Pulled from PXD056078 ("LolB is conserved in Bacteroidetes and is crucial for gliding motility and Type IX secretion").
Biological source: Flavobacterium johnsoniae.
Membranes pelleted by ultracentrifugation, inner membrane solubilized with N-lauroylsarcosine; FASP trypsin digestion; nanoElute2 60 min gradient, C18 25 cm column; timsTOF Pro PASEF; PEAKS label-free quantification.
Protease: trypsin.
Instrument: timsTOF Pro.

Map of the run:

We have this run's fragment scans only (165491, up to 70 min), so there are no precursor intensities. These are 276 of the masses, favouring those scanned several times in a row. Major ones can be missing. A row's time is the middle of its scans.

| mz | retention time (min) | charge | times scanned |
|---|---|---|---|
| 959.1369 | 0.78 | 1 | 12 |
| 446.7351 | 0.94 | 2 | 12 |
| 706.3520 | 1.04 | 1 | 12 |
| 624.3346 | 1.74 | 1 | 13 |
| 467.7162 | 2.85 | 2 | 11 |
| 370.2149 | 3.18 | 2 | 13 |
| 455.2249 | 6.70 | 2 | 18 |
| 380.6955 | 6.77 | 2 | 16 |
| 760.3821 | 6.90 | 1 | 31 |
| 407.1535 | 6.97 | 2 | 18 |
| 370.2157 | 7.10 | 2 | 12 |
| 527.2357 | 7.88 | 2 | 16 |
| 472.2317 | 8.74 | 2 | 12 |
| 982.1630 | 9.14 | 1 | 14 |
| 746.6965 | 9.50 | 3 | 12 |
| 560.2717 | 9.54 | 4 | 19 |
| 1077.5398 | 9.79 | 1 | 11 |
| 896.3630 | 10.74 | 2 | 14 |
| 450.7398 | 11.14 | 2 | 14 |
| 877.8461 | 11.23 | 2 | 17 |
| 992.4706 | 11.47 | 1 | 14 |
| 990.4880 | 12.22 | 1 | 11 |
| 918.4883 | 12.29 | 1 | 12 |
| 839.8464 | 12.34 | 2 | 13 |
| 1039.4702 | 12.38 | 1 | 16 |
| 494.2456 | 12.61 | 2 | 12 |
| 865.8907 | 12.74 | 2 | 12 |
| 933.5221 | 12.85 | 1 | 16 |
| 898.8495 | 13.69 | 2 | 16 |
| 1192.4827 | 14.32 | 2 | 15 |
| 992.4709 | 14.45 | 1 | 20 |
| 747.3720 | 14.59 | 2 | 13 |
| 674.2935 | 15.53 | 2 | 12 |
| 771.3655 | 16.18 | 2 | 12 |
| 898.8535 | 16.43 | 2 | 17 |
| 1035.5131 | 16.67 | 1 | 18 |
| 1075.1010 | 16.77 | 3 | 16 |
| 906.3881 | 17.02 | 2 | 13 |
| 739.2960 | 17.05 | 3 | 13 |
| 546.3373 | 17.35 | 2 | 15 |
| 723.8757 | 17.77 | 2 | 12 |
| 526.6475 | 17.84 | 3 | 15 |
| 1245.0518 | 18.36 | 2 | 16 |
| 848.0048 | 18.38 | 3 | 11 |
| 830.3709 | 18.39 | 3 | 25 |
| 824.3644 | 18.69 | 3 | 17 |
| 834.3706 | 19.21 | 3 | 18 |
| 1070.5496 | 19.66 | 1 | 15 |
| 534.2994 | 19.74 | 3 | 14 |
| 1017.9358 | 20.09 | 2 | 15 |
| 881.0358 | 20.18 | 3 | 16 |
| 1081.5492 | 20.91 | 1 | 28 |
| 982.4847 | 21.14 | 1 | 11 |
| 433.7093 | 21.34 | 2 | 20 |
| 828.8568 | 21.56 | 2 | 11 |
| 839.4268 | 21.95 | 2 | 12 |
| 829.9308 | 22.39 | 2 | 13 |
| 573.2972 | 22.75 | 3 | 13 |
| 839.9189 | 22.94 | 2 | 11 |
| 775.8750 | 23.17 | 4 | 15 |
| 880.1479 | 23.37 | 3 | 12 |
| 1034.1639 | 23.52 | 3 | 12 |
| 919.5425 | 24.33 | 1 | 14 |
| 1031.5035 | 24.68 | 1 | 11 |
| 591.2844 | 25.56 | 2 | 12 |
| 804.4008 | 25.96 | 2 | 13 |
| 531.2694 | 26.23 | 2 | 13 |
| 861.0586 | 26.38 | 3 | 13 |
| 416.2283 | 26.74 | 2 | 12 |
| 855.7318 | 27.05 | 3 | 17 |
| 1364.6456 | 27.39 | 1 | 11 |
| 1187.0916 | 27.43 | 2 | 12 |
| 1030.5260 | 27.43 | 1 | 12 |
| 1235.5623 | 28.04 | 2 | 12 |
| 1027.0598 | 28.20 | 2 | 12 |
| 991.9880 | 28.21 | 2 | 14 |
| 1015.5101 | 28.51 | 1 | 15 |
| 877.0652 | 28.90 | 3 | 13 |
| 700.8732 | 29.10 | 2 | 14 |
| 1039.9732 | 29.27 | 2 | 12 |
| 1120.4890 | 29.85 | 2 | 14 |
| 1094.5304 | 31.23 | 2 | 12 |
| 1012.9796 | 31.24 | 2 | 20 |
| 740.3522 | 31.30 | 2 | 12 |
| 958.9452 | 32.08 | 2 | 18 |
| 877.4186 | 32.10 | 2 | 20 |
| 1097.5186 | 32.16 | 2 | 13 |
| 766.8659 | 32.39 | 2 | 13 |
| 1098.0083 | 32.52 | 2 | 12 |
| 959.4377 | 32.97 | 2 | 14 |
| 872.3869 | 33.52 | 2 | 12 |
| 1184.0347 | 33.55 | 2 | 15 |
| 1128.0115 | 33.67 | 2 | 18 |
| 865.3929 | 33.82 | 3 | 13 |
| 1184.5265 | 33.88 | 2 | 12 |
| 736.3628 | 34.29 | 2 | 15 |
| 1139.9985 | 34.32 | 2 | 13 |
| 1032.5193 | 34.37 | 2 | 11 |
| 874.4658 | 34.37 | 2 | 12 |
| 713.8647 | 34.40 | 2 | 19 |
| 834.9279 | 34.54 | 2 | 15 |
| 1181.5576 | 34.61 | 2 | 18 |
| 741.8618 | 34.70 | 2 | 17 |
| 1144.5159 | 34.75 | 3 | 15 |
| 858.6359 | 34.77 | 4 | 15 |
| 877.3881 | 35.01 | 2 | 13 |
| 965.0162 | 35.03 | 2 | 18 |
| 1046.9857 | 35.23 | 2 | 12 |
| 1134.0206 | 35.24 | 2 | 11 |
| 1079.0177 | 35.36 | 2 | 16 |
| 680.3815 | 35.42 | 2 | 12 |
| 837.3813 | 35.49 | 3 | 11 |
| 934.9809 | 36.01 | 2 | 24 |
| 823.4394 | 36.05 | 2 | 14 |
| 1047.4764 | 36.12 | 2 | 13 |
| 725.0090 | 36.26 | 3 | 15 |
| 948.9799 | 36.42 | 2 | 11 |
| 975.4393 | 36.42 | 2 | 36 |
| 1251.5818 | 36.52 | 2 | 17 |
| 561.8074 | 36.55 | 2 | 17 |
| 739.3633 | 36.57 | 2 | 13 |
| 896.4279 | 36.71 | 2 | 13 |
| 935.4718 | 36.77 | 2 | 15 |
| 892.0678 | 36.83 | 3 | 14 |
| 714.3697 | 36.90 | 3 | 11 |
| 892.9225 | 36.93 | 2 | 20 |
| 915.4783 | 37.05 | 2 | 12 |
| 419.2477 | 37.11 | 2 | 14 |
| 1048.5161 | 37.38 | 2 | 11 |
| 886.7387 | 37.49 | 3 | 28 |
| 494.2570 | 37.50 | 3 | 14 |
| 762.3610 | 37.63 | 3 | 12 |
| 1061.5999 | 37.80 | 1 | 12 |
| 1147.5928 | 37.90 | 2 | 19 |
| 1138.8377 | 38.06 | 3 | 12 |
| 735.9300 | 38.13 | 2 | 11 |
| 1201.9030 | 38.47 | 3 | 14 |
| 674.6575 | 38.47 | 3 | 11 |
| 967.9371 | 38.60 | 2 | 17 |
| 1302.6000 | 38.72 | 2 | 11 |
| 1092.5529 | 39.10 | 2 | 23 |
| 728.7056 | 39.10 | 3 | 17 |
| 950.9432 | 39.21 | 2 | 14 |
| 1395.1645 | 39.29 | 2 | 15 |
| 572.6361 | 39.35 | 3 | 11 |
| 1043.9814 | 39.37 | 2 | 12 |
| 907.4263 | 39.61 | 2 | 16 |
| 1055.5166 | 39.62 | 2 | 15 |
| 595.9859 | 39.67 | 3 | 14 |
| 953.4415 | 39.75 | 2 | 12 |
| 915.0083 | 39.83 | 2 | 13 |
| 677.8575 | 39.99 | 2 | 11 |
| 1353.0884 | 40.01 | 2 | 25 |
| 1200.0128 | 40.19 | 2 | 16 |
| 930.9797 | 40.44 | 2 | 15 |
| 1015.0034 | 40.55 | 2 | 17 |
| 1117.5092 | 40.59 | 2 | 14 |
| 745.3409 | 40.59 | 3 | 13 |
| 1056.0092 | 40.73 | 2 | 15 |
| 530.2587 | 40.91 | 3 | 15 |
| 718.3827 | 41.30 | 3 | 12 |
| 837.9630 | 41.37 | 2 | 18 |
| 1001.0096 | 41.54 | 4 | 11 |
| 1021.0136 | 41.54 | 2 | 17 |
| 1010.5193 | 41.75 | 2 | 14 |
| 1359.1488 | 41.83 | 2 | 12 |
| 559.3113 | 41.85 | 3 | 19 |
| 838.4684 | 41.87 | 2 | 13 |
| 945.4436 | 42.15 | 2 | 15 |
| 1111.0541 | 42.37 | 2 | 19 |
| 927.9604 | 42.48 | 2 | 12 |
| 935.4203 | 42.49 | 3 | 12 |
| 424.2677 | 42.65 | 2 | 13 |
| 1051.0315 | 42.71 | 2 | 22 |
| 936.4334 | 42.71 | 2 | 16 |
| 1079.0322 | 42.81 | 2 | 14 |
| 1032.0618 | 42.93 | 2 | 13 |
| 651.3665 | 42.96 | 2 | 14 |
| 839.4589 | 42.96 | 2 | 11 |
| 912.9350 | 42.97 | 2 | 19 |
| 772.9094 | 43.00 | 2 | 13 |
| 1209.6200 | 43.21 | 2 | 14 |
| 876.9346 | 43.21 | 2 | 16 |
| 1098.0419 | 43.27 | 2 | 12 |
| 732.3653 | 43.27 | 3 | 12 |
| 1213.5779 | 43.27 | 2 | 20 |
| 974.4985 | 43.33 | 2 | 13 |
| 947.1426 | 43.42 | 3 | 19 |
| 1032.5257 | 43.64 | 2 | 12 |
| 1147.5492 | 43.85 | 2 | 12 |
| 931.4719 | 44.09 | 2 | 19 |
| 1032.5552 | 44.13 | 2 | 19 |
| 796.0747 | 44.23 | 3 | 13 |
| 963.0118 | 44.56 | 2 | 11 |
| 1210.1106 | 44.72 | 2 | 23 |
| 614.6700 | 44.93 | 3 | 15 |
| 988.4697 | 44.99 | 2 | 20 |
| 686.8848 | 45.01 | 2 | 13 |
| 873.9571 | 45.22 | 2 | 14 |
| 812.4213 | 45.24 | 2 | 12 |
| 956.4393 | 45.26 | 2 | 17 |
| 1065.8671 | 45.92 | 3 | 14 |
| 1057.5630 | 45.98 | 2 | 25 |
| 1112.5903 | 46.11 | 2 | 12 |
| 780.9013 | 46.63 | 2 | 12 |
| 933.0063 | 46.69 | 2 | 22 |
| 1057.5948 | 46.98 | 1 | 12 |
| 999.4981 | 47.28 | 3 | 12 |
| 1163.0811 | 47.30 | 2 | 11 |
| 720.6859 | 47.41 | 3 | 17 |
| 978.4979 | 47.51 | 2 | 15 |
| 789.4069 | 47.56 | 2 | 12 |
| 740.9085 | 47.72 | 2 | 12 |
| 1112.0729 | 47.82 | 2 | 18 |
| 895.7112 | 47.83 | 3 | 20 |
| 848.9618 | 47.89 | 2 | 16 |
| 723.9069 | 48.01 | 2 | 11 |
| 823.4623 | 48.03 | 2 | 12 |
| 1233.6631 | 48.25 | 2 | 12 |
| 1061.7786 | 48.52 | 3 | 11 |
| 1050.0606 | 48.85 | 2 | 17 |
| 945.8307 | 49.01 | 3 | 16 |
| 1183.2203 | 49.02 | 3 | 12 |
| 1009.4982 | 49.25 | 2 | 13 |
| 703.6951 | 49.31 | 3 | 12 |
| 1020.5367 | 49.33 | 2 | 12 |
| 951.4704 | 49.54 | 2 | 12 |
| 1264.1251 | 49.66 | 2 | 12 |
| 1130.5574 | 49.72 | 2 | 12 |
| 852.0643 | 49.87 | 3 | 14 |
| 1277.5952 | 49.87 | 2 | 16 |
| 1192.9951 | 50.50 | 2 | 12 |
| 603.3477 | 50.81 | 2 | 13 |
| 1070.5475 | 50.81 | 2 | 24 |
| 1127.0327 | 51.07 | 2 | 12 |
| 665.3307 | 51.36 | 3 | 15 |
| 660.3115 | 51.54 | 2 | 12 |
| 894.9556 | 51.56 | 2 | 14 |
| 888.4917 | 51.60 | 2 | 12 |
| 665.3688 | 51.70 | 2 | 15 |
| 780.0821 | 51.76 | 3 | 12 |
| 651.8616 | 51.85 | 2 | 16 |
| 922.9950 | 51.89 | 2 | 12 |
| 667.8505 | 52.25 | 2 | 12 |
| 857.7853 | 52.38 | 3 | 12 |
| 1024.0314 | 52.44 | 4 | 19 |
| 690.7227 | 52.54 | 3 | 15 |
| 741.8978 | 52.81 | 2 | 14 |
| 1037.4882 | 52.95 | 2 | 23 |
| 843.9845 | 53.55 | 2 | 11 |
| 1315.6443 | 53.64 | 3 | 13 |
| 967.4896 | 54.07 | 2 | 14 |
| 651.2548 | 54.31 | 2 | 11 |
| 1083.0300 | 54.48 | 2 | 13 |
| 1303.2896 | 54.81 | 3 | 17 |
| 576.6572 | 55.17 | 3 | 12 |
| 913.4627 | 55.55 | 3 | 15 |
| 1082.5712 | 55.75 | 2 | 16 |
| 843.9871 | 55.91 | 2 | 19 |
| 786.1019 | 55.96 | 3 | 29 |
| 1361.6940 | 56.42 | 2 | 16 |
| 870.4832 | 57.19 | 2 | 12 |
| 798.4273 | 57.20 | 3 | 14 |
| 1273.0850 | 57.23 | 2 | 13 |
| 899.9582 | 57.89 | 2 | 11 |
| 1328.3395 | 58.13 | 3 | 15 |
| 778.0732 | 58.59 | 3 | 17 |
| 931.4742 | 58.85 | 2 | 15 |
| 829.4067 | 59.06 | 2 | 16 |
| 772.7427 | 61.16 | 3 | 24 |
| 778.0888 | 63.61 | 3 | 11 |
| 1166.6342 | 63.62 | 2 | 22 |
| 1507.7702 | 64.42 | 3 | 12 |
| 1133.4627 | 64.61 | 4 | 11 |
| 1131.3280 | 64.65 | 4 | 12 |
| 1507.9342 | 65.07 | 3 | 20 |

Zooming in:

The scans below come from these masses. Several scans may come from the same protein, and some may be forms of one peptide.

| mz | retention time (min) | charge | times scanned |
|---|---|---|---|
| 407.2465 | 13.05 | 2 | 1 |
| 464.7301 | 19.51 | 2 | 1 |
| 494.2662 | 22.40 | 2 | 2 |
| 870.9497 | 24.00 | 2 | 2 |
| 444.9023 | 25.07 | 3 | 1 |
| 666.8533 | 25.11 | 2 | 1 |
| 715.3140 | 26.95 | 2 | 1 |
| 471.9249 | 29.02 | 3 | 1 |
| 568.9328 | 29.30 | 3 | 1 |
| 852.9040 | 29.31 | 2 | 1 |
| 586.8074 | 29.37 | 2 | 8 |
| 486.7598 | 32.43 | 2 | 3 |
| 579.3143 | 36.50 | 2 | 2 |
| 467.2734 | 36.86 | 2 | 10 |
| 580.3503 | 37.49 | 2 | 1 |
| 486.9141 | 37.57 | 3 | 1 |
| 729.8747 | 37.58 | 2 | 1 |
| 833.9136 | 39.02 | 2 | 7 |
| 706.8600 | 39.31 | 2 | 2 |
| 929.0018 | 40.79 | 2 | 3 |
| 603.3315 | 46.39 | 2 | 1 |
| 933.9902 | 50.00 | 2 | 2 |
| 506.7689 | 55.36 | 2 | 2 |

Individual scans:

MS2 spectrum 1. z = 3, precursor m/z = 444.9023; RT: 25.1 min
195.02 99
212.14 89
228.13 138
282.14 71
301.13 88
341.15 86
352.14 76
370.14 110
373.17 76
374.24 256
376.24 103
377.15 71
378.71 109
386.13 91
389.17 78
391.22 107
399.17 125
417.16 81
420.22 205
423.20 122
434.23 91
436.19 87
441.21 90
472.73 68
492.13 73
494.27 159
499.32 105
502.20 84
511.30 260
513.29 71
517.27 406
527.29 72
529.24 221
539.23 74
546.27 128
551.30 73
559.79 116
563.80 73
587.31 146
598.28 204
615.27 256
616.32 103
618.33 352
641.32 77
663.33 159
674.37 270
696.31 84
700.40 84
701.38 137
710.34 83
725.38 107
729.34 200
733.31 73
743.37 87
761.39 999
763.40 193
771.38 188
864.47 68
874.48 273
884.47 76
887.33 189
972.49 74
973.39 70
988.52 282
Peak annotations: 374.24 [y3+ +NLK], 511.30 [y4+ +H], 761.39 [y6+ +SY], 874.48 [y7+ +I], 988.52 [y8+ +N], 551.30 [y9++ +L], 494.27 [y4-NH3+], 441.21 [b5-H2O+], 641.32 [b7-H2O+], 502.20 [SYHN internal]
Candidates:
1. SGSLNISYHNLK (almost certain, 99%)

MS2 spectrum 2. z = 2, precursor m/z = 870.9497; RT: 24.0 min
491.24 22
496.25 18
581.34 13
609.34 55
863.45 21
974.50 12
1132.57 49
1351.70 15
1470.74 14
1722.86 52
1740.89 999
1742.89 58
Peak annotations: 974.50 [y9+], 1132.57 [y11+ +SA], 496.25 [b5+], 609.34 [b6+ +I], 1351.70 [b14+], 581.34 [a6+], 1740.89 [p+]
Candidates:
1. GLTSHISAGVNNVTNEK (highly likely, 90%)

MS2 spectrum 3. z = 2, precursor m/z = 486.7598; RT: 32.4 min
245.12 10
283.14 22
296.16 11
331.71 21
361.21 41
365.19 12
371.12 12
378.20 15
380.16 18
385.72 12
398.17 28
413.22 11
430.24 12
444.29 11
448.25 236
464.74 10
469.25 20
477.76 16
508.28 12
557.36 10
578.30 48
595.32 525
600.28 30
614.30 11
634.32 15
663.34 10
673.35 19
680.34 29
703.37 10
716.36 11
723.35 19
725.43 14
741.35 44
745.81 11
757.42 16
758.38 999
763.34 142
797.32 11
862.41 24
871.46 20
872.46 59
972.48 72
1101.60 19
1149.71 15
Peak annotations: 361.21 [y3+ +VSR], 448.25 [y4+ +S], 595.32 [y5+ +F], 758.38 [y6+ +Y], 871.46 [y7+ +L], 378.20 [b3+ +TLY], 245.12 [y2-NH3+], 430.24 [y4-H2O+], 578.30 [y5-NH3+], 741.35 [y6-NH3+], 477.76 [p-H2O++], 380.16 [YFS-H2O internal], 398.17 [YFS internal]
Candidates:
1. TLYFSVSR (almost certain, 99%)

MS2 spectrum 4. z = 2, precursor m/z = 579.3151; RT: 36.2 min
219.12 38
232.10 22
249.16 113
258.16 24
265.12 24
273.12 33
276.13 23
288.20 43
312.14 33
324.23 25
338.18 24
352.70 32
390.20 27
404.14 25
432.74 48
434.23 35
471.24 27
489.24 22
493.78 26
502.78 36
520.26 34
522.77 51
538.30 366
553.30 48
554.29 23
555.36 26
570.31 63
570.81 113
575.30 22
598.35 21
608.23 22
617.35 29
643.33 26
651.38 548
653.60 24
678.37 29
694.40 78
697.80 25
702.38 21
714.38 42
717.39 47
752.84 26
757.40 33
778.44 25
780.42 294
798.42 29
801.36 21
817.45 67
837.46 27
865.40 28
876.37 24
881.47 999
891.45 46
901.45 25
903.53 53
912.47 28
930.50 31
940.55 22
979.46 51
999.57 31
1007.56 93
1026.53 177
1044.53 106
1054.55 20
Peak annotations: 338.18 [y2+ +YR], 538.30 [y4+ +SL], 651.38 [y5+ +I], 780.42 [y6+ +E], 881.47 [y7+ +T], 1044.53 [y8+ +Y], 522.77 [y8++], 434.23 [y3-NH3+], 1026.53 [y8-H2O+], 489.24 [b4-H2O+], 249.16 [a2+], 570.31 [p-H2O++], 265.12 [YT internal]
Candidates:
1. LYTEISLYR (almost certain, 99%)

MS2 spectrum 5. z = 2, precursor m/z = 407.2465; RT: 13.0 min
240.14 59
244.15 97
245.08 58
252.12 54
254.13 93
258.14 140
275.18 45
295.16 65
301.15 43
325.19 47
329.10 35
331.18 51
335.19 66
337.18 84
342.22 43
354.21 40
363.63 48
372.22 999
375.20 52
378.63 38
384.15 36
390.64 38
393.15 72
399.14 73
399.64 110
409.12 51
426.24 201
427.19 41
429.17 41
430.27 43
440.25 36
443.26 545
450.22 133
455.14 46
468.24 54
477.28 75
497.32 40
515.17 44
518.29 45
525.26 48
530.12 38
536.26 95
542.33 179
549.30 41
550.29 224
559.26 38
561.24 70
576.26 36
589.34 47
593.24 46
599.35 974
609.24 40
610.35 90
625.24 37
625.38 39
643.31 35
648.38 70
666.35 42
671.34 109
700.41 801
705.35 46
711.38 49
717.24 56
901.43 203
Peak annotations: 275.18 [y2+ +QK], 372.22 [y3+ +P], 443.26 [y4+ +A], 542.33 [y5+ +V], 599.35 [y6+ +G], 700.41 [y7+ +T], 258.14 [y2-NH3+], 426.24 [y4-NH3+], 325.19 [GVAP internal]
Candidates:
1. LTGVAPQK (almost certain, 99%)

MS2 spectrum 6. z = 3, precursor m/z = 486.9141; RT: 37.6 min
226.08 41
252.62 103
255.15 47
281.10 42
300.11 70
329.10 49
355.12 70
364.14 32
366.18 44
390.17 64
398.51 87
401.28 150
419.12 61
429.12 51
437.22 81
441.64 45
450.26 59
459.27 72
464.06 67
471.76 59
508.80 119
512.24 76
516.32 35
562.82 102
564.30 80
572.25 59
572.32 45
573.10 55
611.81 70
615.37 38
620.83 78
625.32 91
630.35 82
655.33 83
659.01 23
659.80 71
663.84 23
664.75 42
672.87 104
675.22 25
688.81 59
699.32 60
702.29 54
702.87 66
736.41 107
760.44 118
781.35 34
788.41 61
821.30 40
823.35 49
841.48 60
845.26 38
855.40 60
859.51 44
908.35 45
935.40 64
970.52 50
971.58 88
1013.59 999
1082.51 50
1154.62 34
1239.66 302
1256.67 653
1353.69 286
Peak annotations: 401.28 [y3+ +ILR], 516.32 [y4+ +D], 760.44 [y6+ +PF], 1013.59 [y8+ +PR], 1256.67 [y10+ +NE], 699.32 [b6+], 450.26 [y7-NH3++], 562.82 [y9-H2O++], 1239.66 [y10-NH3+], 663.84 [y11-NH3++], 390.17 [b7-NH3++]
Candidates:
1. DSNEPRPFDILR (highly likely, 90%)

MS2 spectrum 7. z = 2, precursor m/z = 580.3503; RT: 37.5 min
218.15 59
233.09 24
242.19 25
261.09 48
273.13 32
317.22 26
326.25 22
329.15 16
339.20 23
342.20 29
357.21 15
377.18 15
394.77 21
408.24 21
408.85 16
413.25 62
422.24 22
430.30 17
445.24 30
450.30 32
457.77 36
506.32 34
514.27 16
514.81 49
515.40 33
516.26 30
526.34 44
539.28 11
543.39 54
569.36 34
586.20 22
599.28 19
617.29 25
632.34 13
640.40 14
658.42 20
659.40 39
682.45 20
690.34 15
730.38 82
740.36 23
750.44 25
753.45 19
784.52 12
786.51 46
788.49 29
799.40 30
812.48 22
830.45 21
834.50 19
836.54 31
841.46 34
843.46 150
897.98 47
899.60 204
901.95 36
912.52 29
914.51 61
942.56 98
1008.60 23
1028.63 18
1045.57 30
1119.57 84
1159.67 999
Peak annotations: 218.15 [y2+ +AK], 317.22 [y3+ +V], 430.30 [y4+ +L], 543.39 [y5+ +L], 658.42 [y6+ +D], 786.51 [y7+ +K], 899.60 [y8+ +I], 450.30 [y8++], 1028.63 [y9+ +E], 514.81 [y9++], 261.09 [b2+ +ME], 617.29 [b5+ +IKD], 730.38 [b6+ +L], 843.46 [b7+ +L], 422.24 [b7++], 640.40 [y6-H2O+], 599.28 [b5-H2O+], 1159.67 [p+], 326.25 [LLV internal]
Candidates:
1. MEIKDLLVAK (highly likely, 90%)

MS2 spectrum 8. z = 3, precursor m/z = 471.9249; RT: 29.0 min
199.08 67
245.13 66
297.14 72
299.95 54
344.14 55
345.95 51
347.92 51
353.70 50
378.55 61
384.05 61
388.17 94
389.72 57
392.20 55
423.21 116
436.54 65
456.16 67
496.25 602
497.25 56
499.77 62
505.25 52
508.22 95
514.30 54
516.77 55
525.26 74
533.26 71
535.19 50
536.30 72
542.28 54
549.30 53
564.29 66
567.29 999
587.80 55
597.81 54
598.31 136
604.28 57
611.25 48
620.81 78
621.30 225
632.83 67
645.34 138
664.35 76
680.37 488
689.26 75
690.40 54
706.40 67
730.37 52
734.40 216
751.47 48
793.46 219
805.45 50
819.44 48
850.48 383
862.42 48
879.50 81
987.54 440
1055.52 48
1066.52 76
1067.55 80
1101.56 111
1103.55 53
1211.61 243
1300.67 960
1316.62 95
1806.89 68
Peak annotations: 496.25 [y4+], 567.29 [y5+ +A], 680.37 [y6+ +I], 793.46 [y7+ +L], 850.48 [y8+ +G], 987.54 [y9+ +H], 1101.56 [y10+ +N], 1300.67 [y12+ +AQ], 564.29 [b5+], 621.30 [b6+ +G], 734.40 [b7+ +L], 245.13 [y2-NH3+], 392.20 [y3-NH3+], 542.28 [y10-H2O++], 1211.61 [y11-H2O+], 604.28 [b6-NH3+], 706.40 [a7+]
Candidates:
1. LAQNHGLIASFSR (almost certain, 99%)

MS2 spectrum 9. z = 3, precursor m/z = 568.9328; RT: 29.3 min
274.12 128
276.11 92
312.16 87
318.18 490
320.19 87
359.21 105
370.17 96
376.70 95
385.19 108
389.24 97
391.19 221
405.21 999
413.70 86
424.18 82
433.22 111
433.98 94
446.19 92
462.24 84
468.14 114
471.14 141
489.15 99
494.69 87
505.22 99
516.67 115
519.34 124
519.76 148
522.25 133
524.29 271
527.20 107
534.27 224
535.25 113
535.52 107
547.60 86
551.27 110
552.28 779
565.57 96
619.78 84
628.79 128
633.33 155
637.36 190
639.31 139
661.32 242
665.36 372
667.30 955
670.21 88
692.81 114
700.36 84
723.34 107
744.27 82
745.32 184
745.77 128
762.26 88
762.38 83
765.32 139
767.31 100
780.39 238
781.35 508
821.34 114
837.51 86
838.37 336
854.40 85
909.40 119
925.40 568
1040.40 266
Peak annotations: 318.18 [y3+ +GNK], 667.30 [y6+ +DFS], 781.35 [y7+ +N], 838.37 [y8+ +G], 925.40 [y9+ +S], 405.21 [b3+ +FKE], 552.28 [b4+ +F], 665.36 [b5+ +I], 780.39 [b6+ +D], 821.34 [y8-NH3+], 534.27 [b4-H2O+], 535.25 [b4-NH3+], 762.38 [b6-H2O+], 524.29 [a4+]
Candidates:
1. FKEFIDSGNDFSGNK (almost certain, 99%)

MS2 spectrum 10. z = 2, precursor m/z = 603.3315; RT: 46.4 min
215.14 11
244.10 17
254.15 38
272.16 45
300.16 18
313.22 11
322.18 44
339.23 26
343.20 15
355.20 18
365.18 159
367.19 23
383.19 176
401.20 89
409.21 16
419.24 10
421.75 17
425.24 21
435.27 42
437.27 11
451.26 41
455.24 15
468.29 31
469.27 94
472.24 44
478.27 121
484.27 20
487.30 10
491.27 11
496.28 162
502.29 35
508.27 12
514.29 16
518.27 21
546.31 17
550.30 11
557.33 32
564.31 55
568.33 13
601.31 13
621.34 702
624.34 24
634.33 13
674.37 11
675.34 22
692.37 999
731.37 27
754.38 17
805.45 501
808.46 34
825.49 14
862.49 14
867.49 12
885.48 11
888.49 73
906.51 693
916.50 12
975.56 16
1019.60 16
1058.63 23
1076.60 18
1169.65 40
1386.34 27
Peak annotations: 322.18 [y2+ +FR], 435.27 [y3+ +L], 564.31 [y4+ +E], 621.34 [y5+ +G], 692.37 [y6+ +A], 805.45 [y7+ +L], 906.51 [y8+ +T], 1019.60 [y9+ +I], 1076.60 [y10+ +G], 300.16 [b3+ +EGI], 401.20 [b4+ +T], 514.29 [b5+ +L], 546.31 [y4-H2O+], 674.37 [y6-H2O+], 675.34 [y6-NH3+], 888.49 [y8-H2O+], 383.19 [b4-H2O+], 496.28 [b5-H2O+], 624.34 [b7-H2O+], 272.16 [a3+], 215.14 [IT internal], 343.20 [TLAG internal]
Candidates:
1. EGITLAGELFR (almost certain, 99%)

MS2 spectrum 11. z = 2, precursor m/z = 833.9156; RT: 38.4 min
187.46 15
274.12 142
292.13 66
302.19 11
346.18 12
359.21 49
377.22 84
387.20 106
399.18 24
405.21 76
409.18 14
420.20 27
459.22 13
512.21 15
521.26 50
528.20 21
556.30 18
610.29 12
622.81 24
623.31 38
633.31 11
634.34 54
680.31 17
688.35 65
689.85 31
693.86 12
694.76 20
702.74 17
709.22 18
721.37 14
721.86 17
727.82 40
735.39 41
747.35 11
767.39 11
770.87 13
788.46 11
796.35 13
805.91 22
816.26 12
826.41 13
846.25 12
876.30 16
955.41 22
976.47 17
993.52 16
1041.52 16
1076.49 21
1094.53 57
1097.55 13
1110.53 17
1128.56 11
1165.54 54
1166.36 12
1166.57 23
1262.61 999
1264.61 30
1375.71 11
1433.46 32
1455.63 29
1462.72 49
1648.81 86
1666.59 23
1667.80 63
Peak annotations: 521.26 [y5+], 634.34 [y6+ +L], 735.39 [y7+ +T], 1094.53 [y10+ +TEE], 1165.54 [y11+ +A], 1262.61 [y12+ +P], 1375.71 [y13+ +L], 688.35 [y13++], 1462.72 [y14+ +S], 292.13 [b3+ +GFS], 405.21 [b4+ +L], 622.81 [y12-H2O++], 623.31 [y12-NH3++], 274.12 [b3-H2O+], 387.20 [b4-H2O+], 1128.56 [b11-H2O+], 377.22 [a4+]
Candidates:
1. GFSLPATEETLTSEGK (almost certain, 99%)

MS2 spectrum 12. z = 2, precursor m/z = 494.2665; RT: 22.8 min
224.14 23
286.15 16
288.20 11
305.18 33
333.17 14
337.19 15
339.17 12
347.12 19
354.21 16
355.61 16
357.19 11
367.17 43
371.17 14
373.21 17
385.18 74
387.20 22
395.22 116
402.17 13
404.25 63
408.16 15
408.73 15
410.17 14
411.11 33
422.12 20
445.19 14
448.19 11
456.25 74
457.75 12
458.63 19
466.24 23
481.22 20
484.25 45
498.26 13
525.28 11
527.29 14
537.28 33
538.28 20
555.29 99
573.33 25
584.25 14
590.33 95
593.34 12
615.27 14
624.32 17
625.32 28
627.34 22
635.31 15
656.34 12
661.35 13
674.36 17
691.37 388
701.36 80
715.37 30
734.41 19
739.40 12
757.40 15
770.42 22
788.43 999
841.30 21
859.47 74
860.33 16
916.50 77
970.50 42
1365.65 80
Peak annotations: 305.18 [y3+ +ASK], 404.25 [y4+ +V], 590.33 [y5+ +W], 691.37 [y6+ +T], 788.43 [y7+ +P], 859.47 [y8+ +A], 916.50 [y9+ +G], 674.36 [y6-NH3+], 337.19 [y6-H2O++], 770.42 [y7-H2O+], 357.19 [WVA internal], 367.17 [PTW-H2O internal], 385.18 [PTW internal], 484.25 [PTWV internal]
Candidates:
1. AGAPTWVASK (almost certain, 99%)

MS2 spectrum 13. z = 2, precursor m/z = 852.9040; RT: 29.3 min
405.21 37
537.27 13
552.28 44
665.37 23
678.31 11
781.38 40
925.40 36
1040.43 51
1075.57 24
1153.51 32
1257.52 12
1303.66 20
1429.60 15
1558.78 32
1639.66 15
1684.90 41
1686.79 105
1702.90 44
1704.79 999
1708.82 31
The same neutral mass as scan 9, at another charge and at about the same time. Shared peaks include scan 9's b3+, b4+, b5+ and y9+.
Peak annotations: 925.40 [y9+], 1040.43 [y10+ +D], 405.21 [b3+ +FKE], 552.28 [b4+ +F], 665.37 [b5+ +I], 1153.51 [b10+], 1704.79 [p+]
Candidates:
1. FKEFIDSGNDFSGNK (highly likely, 90%)

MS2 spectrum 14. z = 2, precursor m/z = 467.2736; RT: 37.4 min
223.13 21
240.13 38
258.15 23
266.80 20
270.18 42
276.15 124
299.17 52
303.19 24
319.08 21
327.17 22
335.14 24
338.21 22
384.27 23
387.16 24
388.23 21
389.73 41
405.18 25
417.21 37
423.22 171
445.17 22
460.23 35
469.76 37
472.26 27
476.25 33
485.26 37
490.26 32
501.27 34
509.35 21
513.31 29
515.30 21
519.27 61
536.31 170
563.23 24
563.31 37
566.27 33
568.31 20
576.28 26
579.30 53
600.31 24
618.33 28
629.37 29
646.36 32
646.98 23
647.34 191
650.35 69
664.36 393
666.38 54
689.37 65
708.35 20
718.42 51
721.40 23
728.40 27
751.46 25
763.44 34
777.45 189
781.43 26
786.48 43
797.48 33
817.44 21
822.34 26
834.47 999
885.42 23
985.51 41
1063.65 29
Peak annotations: 276.15 [y2+ +EK], 423.22 [y3+ +F], 536.31 [y4+ +I], 664.36 [y5+ +Q], 777.45 [y6+ +L], 834.47 [y7+ +G], 270.18 [b3+ +VGL], 258.15 [y2-H2O+], 646.36 [y5-H2O+], 647.34 [y5-NH3+], 817.44 [y7-NH3+], 299.17 [GLQ internal]
Candidates:
1. VGLQIFEK (almost certain, 99%)

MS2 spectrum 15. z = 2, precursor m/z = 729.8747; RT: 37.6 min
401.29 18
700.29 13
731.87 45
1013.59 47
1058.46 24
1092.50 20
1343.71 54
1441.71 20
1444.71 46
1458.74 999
Peak annotations: 401.29 [y3+ +ILR], 1013.59 [y8+], 1343.71 [y11+ +SNE], 1058.46 [b9+], 1458.74 [p+]
Candidates:
1. DSNEPRPFDILR (highly likely, 90%)

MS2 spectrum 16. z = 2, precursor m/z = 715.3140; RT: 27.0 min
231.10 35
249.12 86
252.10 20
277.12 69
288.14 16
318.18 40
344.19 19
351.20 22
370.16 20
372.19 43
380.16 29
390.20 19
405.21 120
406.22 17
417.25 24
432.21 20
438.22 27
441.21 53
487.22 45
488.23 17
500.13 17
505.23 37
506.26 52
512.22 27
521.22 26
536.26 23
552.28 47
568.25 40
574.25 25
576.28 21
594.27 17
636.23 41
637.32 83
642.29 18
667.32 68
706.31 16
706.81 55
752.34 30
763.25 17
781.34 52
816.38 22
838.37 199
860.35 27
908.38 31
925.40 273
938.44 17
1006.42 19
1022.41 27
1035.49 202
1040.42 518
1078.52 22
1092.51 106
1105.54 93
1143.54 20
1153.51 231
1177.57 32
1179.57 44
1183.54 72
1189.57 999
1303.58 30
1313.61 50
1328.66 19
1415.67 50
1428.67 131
Compared with scan 9, the neutral mass is about 275.16 Da lighter. The peaks in common include scan 9's y3+, y6+, y7+, y8+ and y9+. Shifted by that mass: that scan's b4+ to 277.12 (b2+ here), b5+ to 390.20 (b3+ here), b6+ to 505.23 (b4+ here).
Peak annotations: 318.18 [y3+ +GNK], 405.21 [y4+ +S], 552.28 [y5+ +F], 667.32 [y6+ +D], 781.34 [y7+ +N], 838.37 [y8+ +G], 925.40 [y9+ +S], 1040.42 [y10+ +D], 1153.51 [y11+ +I], 277.12 [b2+ +EF], 390.20 [b3+ +I], 505.23 [b4+ +D], 908.38 [y9-NH3+], 1022.41 [y10-H2O+], 568.25 [y11-H2O++], 372.19 [b3-H2O+], 487.22 [b4-H2O+], 574.25 [b5-H2O+], 860.35 [b8-H2O+], 249.12 [a2+], 706.31 [p-H2O++], 706.81 [p-NH3++]
Candidates:
1. EFIDSGNDFSGNK (almost certain, 99%)

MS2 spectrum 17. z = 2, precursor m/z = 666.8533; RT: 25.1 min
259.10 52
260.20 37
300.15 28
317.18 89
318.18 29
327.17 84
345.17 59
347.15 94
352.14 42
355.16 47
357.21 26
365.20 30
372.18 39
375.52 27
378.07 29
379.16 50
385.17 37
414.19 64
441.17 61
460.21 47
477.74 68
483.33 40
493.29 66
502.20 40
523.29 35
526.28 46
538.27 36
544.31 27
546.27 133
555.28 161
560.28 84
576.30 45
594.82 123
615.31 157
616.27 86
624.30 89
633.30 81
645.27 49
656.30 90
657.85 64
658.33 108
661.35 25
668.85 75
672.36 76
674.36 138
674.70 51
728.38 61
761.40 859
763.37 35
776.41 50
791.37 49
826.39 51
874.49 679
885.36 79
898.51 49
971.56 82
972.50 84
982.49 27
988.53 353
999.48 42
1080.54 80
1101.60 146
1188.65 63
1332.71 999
The same neutral mass as scan 1, in a different charge state and at about the same time. The peaks in common include that scan's y6+, y7+ and y8+.
Peak annotations: 260.20 [y2+ +LK], 674.36 [y5+ +YHN], 761.40 [y6+ +S], 874.49 [y7+ +I], 988.53 [y8+ +N], 1101.60 [y9+ +L], 1188.65 [y10+ +S], 594.82 [y10++], 345.17 [b4+], 357.21 [y3-NH3+], 493.29 [y4-H2O+], 327.17 [b4-H2O+], 555.28 [b6-NH3+], 317.18 [a4+], 657.85 [p-H2O++], 658.33 [p-NH3++], 365.20 [HNL internal]
Candidates:
1. SGSLNISYHNLK (almost certain, 99%)

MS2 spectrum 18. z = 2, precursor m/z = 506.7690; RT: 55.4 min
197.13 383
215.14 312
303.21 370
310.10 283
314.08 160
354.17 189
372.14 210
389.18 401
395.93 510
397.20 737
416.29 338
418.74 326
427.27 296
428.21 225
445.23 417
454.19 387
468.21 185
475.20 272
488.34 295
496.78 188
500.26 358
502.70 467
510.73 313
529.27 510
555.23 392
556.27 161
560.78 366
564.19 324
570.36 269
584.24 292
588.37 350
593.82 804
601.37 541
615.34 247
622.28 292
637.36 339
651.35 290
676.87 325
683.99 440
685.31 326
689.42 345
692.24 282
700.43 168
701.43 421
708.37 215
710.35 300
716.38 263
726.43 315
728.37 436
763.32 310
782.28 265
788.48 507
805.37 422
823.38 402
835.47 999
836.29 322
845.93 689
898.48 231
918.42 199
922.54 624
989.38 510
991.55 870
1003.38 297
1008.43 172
Peak annotations: no assignments
Candidates: unassigned

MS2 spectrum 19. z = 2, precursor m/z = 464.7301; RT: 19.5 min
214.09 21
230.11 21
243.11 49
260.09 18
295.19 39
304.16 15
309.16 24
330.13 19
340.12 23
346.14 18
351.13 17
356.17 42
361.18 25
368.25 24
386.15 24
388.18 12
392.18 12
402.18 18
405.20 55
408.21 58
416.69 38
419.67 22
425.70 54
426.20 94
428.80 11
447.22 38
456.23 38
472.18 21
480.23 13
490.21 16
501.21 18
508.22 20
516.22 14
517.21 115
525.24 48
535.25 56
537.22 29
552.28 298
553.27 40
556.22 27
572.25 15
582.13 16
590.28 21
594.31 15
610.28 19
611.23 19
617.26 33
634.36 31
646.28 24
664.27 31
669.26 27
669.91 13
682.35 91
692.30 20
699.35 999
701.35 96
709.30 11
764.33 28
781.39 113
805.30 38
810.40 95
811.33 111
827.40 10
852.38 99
Peak annotations: 552.28 [y5+], 699.35 [y6+ +F], 827.40 [y7+ +Q], 230.11 [b2+ +TQ], 535.25 [y5-NH3+], 405.20 [y7-H2O++], 617.26 [b6-H2O+], 764.33 [b7-H2O+], 456.23 [p-NH3++]
Candidates:
1. TQFSGNFK (highly likely, 85%)
2. something else (less likely, 15%)

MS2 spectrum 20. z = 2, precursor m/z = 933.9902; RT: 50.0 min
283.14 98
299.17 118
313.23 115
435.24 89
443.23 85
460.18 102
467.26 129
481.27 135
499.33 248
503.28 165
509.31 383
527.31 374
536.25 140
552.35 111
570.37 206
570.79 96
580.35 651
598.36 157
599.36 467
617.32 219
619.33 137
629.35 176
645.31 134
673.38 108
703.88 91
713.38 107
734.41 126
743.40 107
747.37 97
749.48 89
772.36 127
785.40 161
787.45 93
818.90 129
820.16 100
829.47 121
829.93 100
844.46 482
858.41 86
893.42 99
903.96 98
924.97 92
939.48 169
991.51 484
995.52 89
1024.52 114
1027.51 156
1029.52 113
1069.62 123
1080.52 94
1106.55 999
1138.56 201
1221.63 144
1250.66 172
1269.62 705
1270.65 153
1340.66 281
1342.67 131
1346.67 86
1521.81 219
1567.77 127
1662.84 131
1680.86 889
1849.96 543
Peak annotations: 503.28 [y4+], 617.32 [y5+ +N], 844.46 [y7+ +NI], 991.51 [y8+ +F], 1106.55 [y9+ +D], 1269.62 [y10+ +Y], 1340.66 [y11+ +A], 1567.77 [y14+ +GGL], 1680.86 [y15+ +L], 527.31 [b6+], 598.36 [b7+ +A], 1250.66 [b12+], 713.38 [y6-NH3+], 747.37 [y13-NH3++], 1662.84 [y15-H2O+], 509.31 [b6-H2O+], 580.35 [b7-H2O+], 743.40 [b8-H2O+], 1346.67 [b13-H2O+], 499.33 [a6+], 924.97 [p-H2O++]
Candidates:
1. SVLGGLAYDFNINENLK (almost certain, 99%)

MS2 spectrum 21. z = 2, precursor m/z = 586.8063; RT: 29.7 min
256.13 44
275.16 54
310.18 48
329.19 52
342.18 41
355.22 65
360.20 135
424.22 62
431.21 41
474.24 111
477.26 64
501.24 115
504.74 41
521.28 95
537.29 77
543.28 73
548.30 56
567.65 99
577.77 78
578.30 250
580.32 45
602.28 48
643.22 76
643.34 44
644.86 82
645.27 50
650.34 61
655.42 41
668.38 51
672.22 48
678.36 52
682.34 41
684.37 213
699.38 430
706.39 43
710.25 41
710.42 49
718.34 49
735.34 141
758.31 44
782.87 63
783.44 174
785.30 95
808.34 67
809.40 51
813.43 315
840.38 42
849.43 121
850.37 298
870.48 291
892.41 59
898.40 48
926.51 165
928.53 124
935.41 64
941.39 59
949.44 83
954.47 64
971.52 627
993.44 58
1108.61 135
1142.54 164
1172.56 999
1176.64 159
Peak annotations: 310.18 [y2+ +YK], 424.22 [y3+ +N], 537.29 [y4+ +I], 684.37 [y5+ +F], 783.44 [y6+ +V], 870.48 [y7+ +S], 971.52 [y8+ +T], 954.47 [y8-NH3+], 477.26 [y8-H2O++], 578.30 [p-NH3++]
Candidates:
1. NSTSVFINYK (almost certain, 99%)
Apparently also in the isolation window: M(+15.99)VLNPDVNVR, charge 2, m/z 586.81; its peaks: 360.20 [b3+], 474.24 [b4+], 699.38 [y6+], 926.51 [y8+]

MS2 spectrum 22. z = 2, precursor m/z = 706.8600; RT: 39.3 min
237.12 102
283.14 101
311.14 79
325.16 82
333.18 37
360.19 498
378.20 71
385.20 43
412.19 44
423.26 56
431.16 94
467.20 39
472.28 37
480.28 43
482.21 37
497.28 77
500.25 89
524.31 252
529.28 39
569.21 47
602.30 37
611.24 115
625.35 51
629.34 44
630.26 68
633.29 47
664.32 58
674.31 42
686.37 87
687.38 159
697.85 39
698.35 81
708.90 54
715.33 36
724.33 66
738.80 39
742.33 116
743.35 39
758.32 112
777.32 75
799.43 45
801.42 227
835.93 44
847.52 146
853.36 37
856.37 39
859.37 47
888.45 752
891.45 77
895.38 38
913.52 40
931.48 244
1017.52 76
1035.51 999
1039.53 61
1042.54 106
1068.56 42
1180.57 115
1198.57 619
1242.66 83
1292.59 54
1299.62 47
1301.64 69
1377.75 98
Peak annotations: 423.26 [y3+ +YLK], 524.31 [y4+ +T], 801.42 [y6+ +NY], 888.45 [y7+ +S], 1035.51 [y8+ +F], 1198.57 [y9+ +Y], 1299.62 [y10+ +T], 378.20 [b3+ +LTY], 1017.52 [y8-H2O+], 1180.57 [y9-H2O+], 360.19 [b3-H2O+], 697.85 [p-H2O++], 698.35 [p-NH3++], 283.14 [YF-CO internal], 311.14 [YF internal], 412.19 [TYF internal]
Candidates:
1. LTYFSNYTYLK (almost certain, 99%)

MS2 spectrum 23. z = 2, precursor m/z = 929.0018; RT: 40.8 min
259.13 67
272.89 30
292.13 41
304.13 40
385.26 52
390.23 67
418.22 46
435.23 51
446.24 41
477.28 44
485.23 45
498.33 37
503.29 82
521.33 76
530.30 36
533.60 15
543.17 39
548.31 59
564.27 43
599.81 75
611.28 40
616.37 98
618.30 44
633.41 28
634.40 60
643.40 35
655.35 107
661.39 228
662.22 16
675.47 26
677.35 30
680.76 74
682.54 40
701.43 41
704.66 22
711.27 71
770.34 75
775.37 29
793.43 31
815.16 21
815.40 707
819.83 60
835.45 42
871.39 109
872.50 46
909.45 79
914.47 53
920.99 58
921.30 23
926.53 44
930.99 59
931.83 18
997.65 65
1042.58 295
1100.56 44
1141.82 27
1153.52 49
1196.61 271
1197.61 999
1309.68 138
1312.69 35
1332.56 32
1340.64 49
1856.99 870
Peak annotations: 446.24 [y4+], 815.40 [y8+], 914.47 [y9+ +V], 1196.61 [y12+ +PNA], 1309.68 [y13+ +L], 655.35 [y13++], 435.23 [b4+], 548.31 [b5+ +I], 661.39 [b6+ +L], 872.50 [b8+ +PN], 1042.58 [b10+ +AV], 304.13 [b3-H2O+], 530.30 [b5-H2O+], 1856.99 [p+]
Candidates:
1. YASLILPNAVPTGNSSPR (highly likely, 90%)

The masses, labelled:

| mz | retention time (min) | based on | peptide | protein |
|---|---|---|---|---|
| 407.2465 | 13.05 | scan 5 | LTGVAPQK | TonB-dependent receptor (A5FMW0) |
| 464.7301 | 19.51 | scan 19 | TQFSGNFK | TonB-dependent receptor (A5FMW0) |
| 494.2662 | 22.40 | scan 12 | AGAPTWVASK | TonB-dependent receptor (A5FMW0) |
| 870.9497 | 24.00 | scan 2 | GLTSHISAGVNNVTNEK | TonB-dependent receptor (A5FMW0) |
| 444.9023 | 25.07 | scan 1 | SGSLNISYHNLK | TonB-dependent receptor (A5FMW0) |
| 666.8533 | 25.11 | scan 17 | SGSLNISYHNLK | TonB-dependent receptor (A5FMW0) |
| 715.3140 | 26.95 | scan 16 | EFIDSGNDFSGNK | TonB-dependent receptor (A5FMW0) |
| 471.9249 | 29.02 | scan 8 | LAQNHGLIASFSR | fda |
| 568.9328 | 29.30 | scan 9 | FKEFIDSGNDFSGNK | TonB-dependent receptor (A5FMW0) |
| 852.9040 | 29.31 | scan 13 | FKEFIDSGNDFSGNK | TonB-dependent receptor (A5FMW0) |
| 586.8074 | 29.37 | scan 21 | NSTSVFINYK | TonB-dependent receptor (A5FMW0) |
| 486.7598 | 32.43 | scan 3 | TLYFSVSR | TonB-dependent receptor (A5FMW0) |
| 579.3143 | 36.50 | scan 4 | LYTEISLYR | TonB-dependent receptor (A5FMW0) |
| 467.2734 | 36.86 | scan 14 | VGLQIFEK | fda |
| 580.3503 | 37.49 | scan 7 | MEIKDLLVAK | TonB-dependent receptor (A5FMW0) |
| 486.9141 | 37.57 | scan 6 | DSNEPRPFDILR | TonB-dependent receptor (A5FMW0) |
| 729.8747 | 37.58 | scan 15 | DSNEPRPFDILR | TonB-dependent receptor (A5FMW0) |
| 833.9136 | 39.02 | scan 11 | GFSLPATEETLTSEGK | TonB-dependent receptor (A5FMW0) |
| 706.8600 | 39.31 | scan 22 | LTYFSNYTYLK | TonB-dependent receptor (A5FMW0) |
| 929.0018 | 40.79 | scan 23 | YASLILPNAVPTGNSSPR | TonB-dependent receptor (A5FMW0) |
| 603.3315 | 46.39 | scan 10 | EGITLAGELFR | TonB-dependent receptor (A5FMW0) |
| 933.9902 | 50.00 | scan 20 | SVLGGLAYDFNINENLK | TonB-dependent receptor (A5FMW0) |
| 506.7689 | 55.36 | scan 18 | unlabelled | - |

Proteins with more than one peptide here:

- Scans 1, 2, 3, 4, 5, 6, 7, 9, 10, 11, 12, 13, 15, 16, 17, 19, 20, 21, 22 and 23: 17 peptides of TonB-dependent receptor (Fjoh_0423, A5FMW0). These scans cover residues 198-209, 222-232, 238-248, 266-275, 282-320, 330-337, 450-473, 499-517, 566-588 and 642-676 of its 696 residues.
- Scans 8 and 14: 2 peptides of Fructose-bisphosphate aldolase class 1 (fda, A5FLD7). These scans cover residues 165-172 and 254-266 of its 298 residues.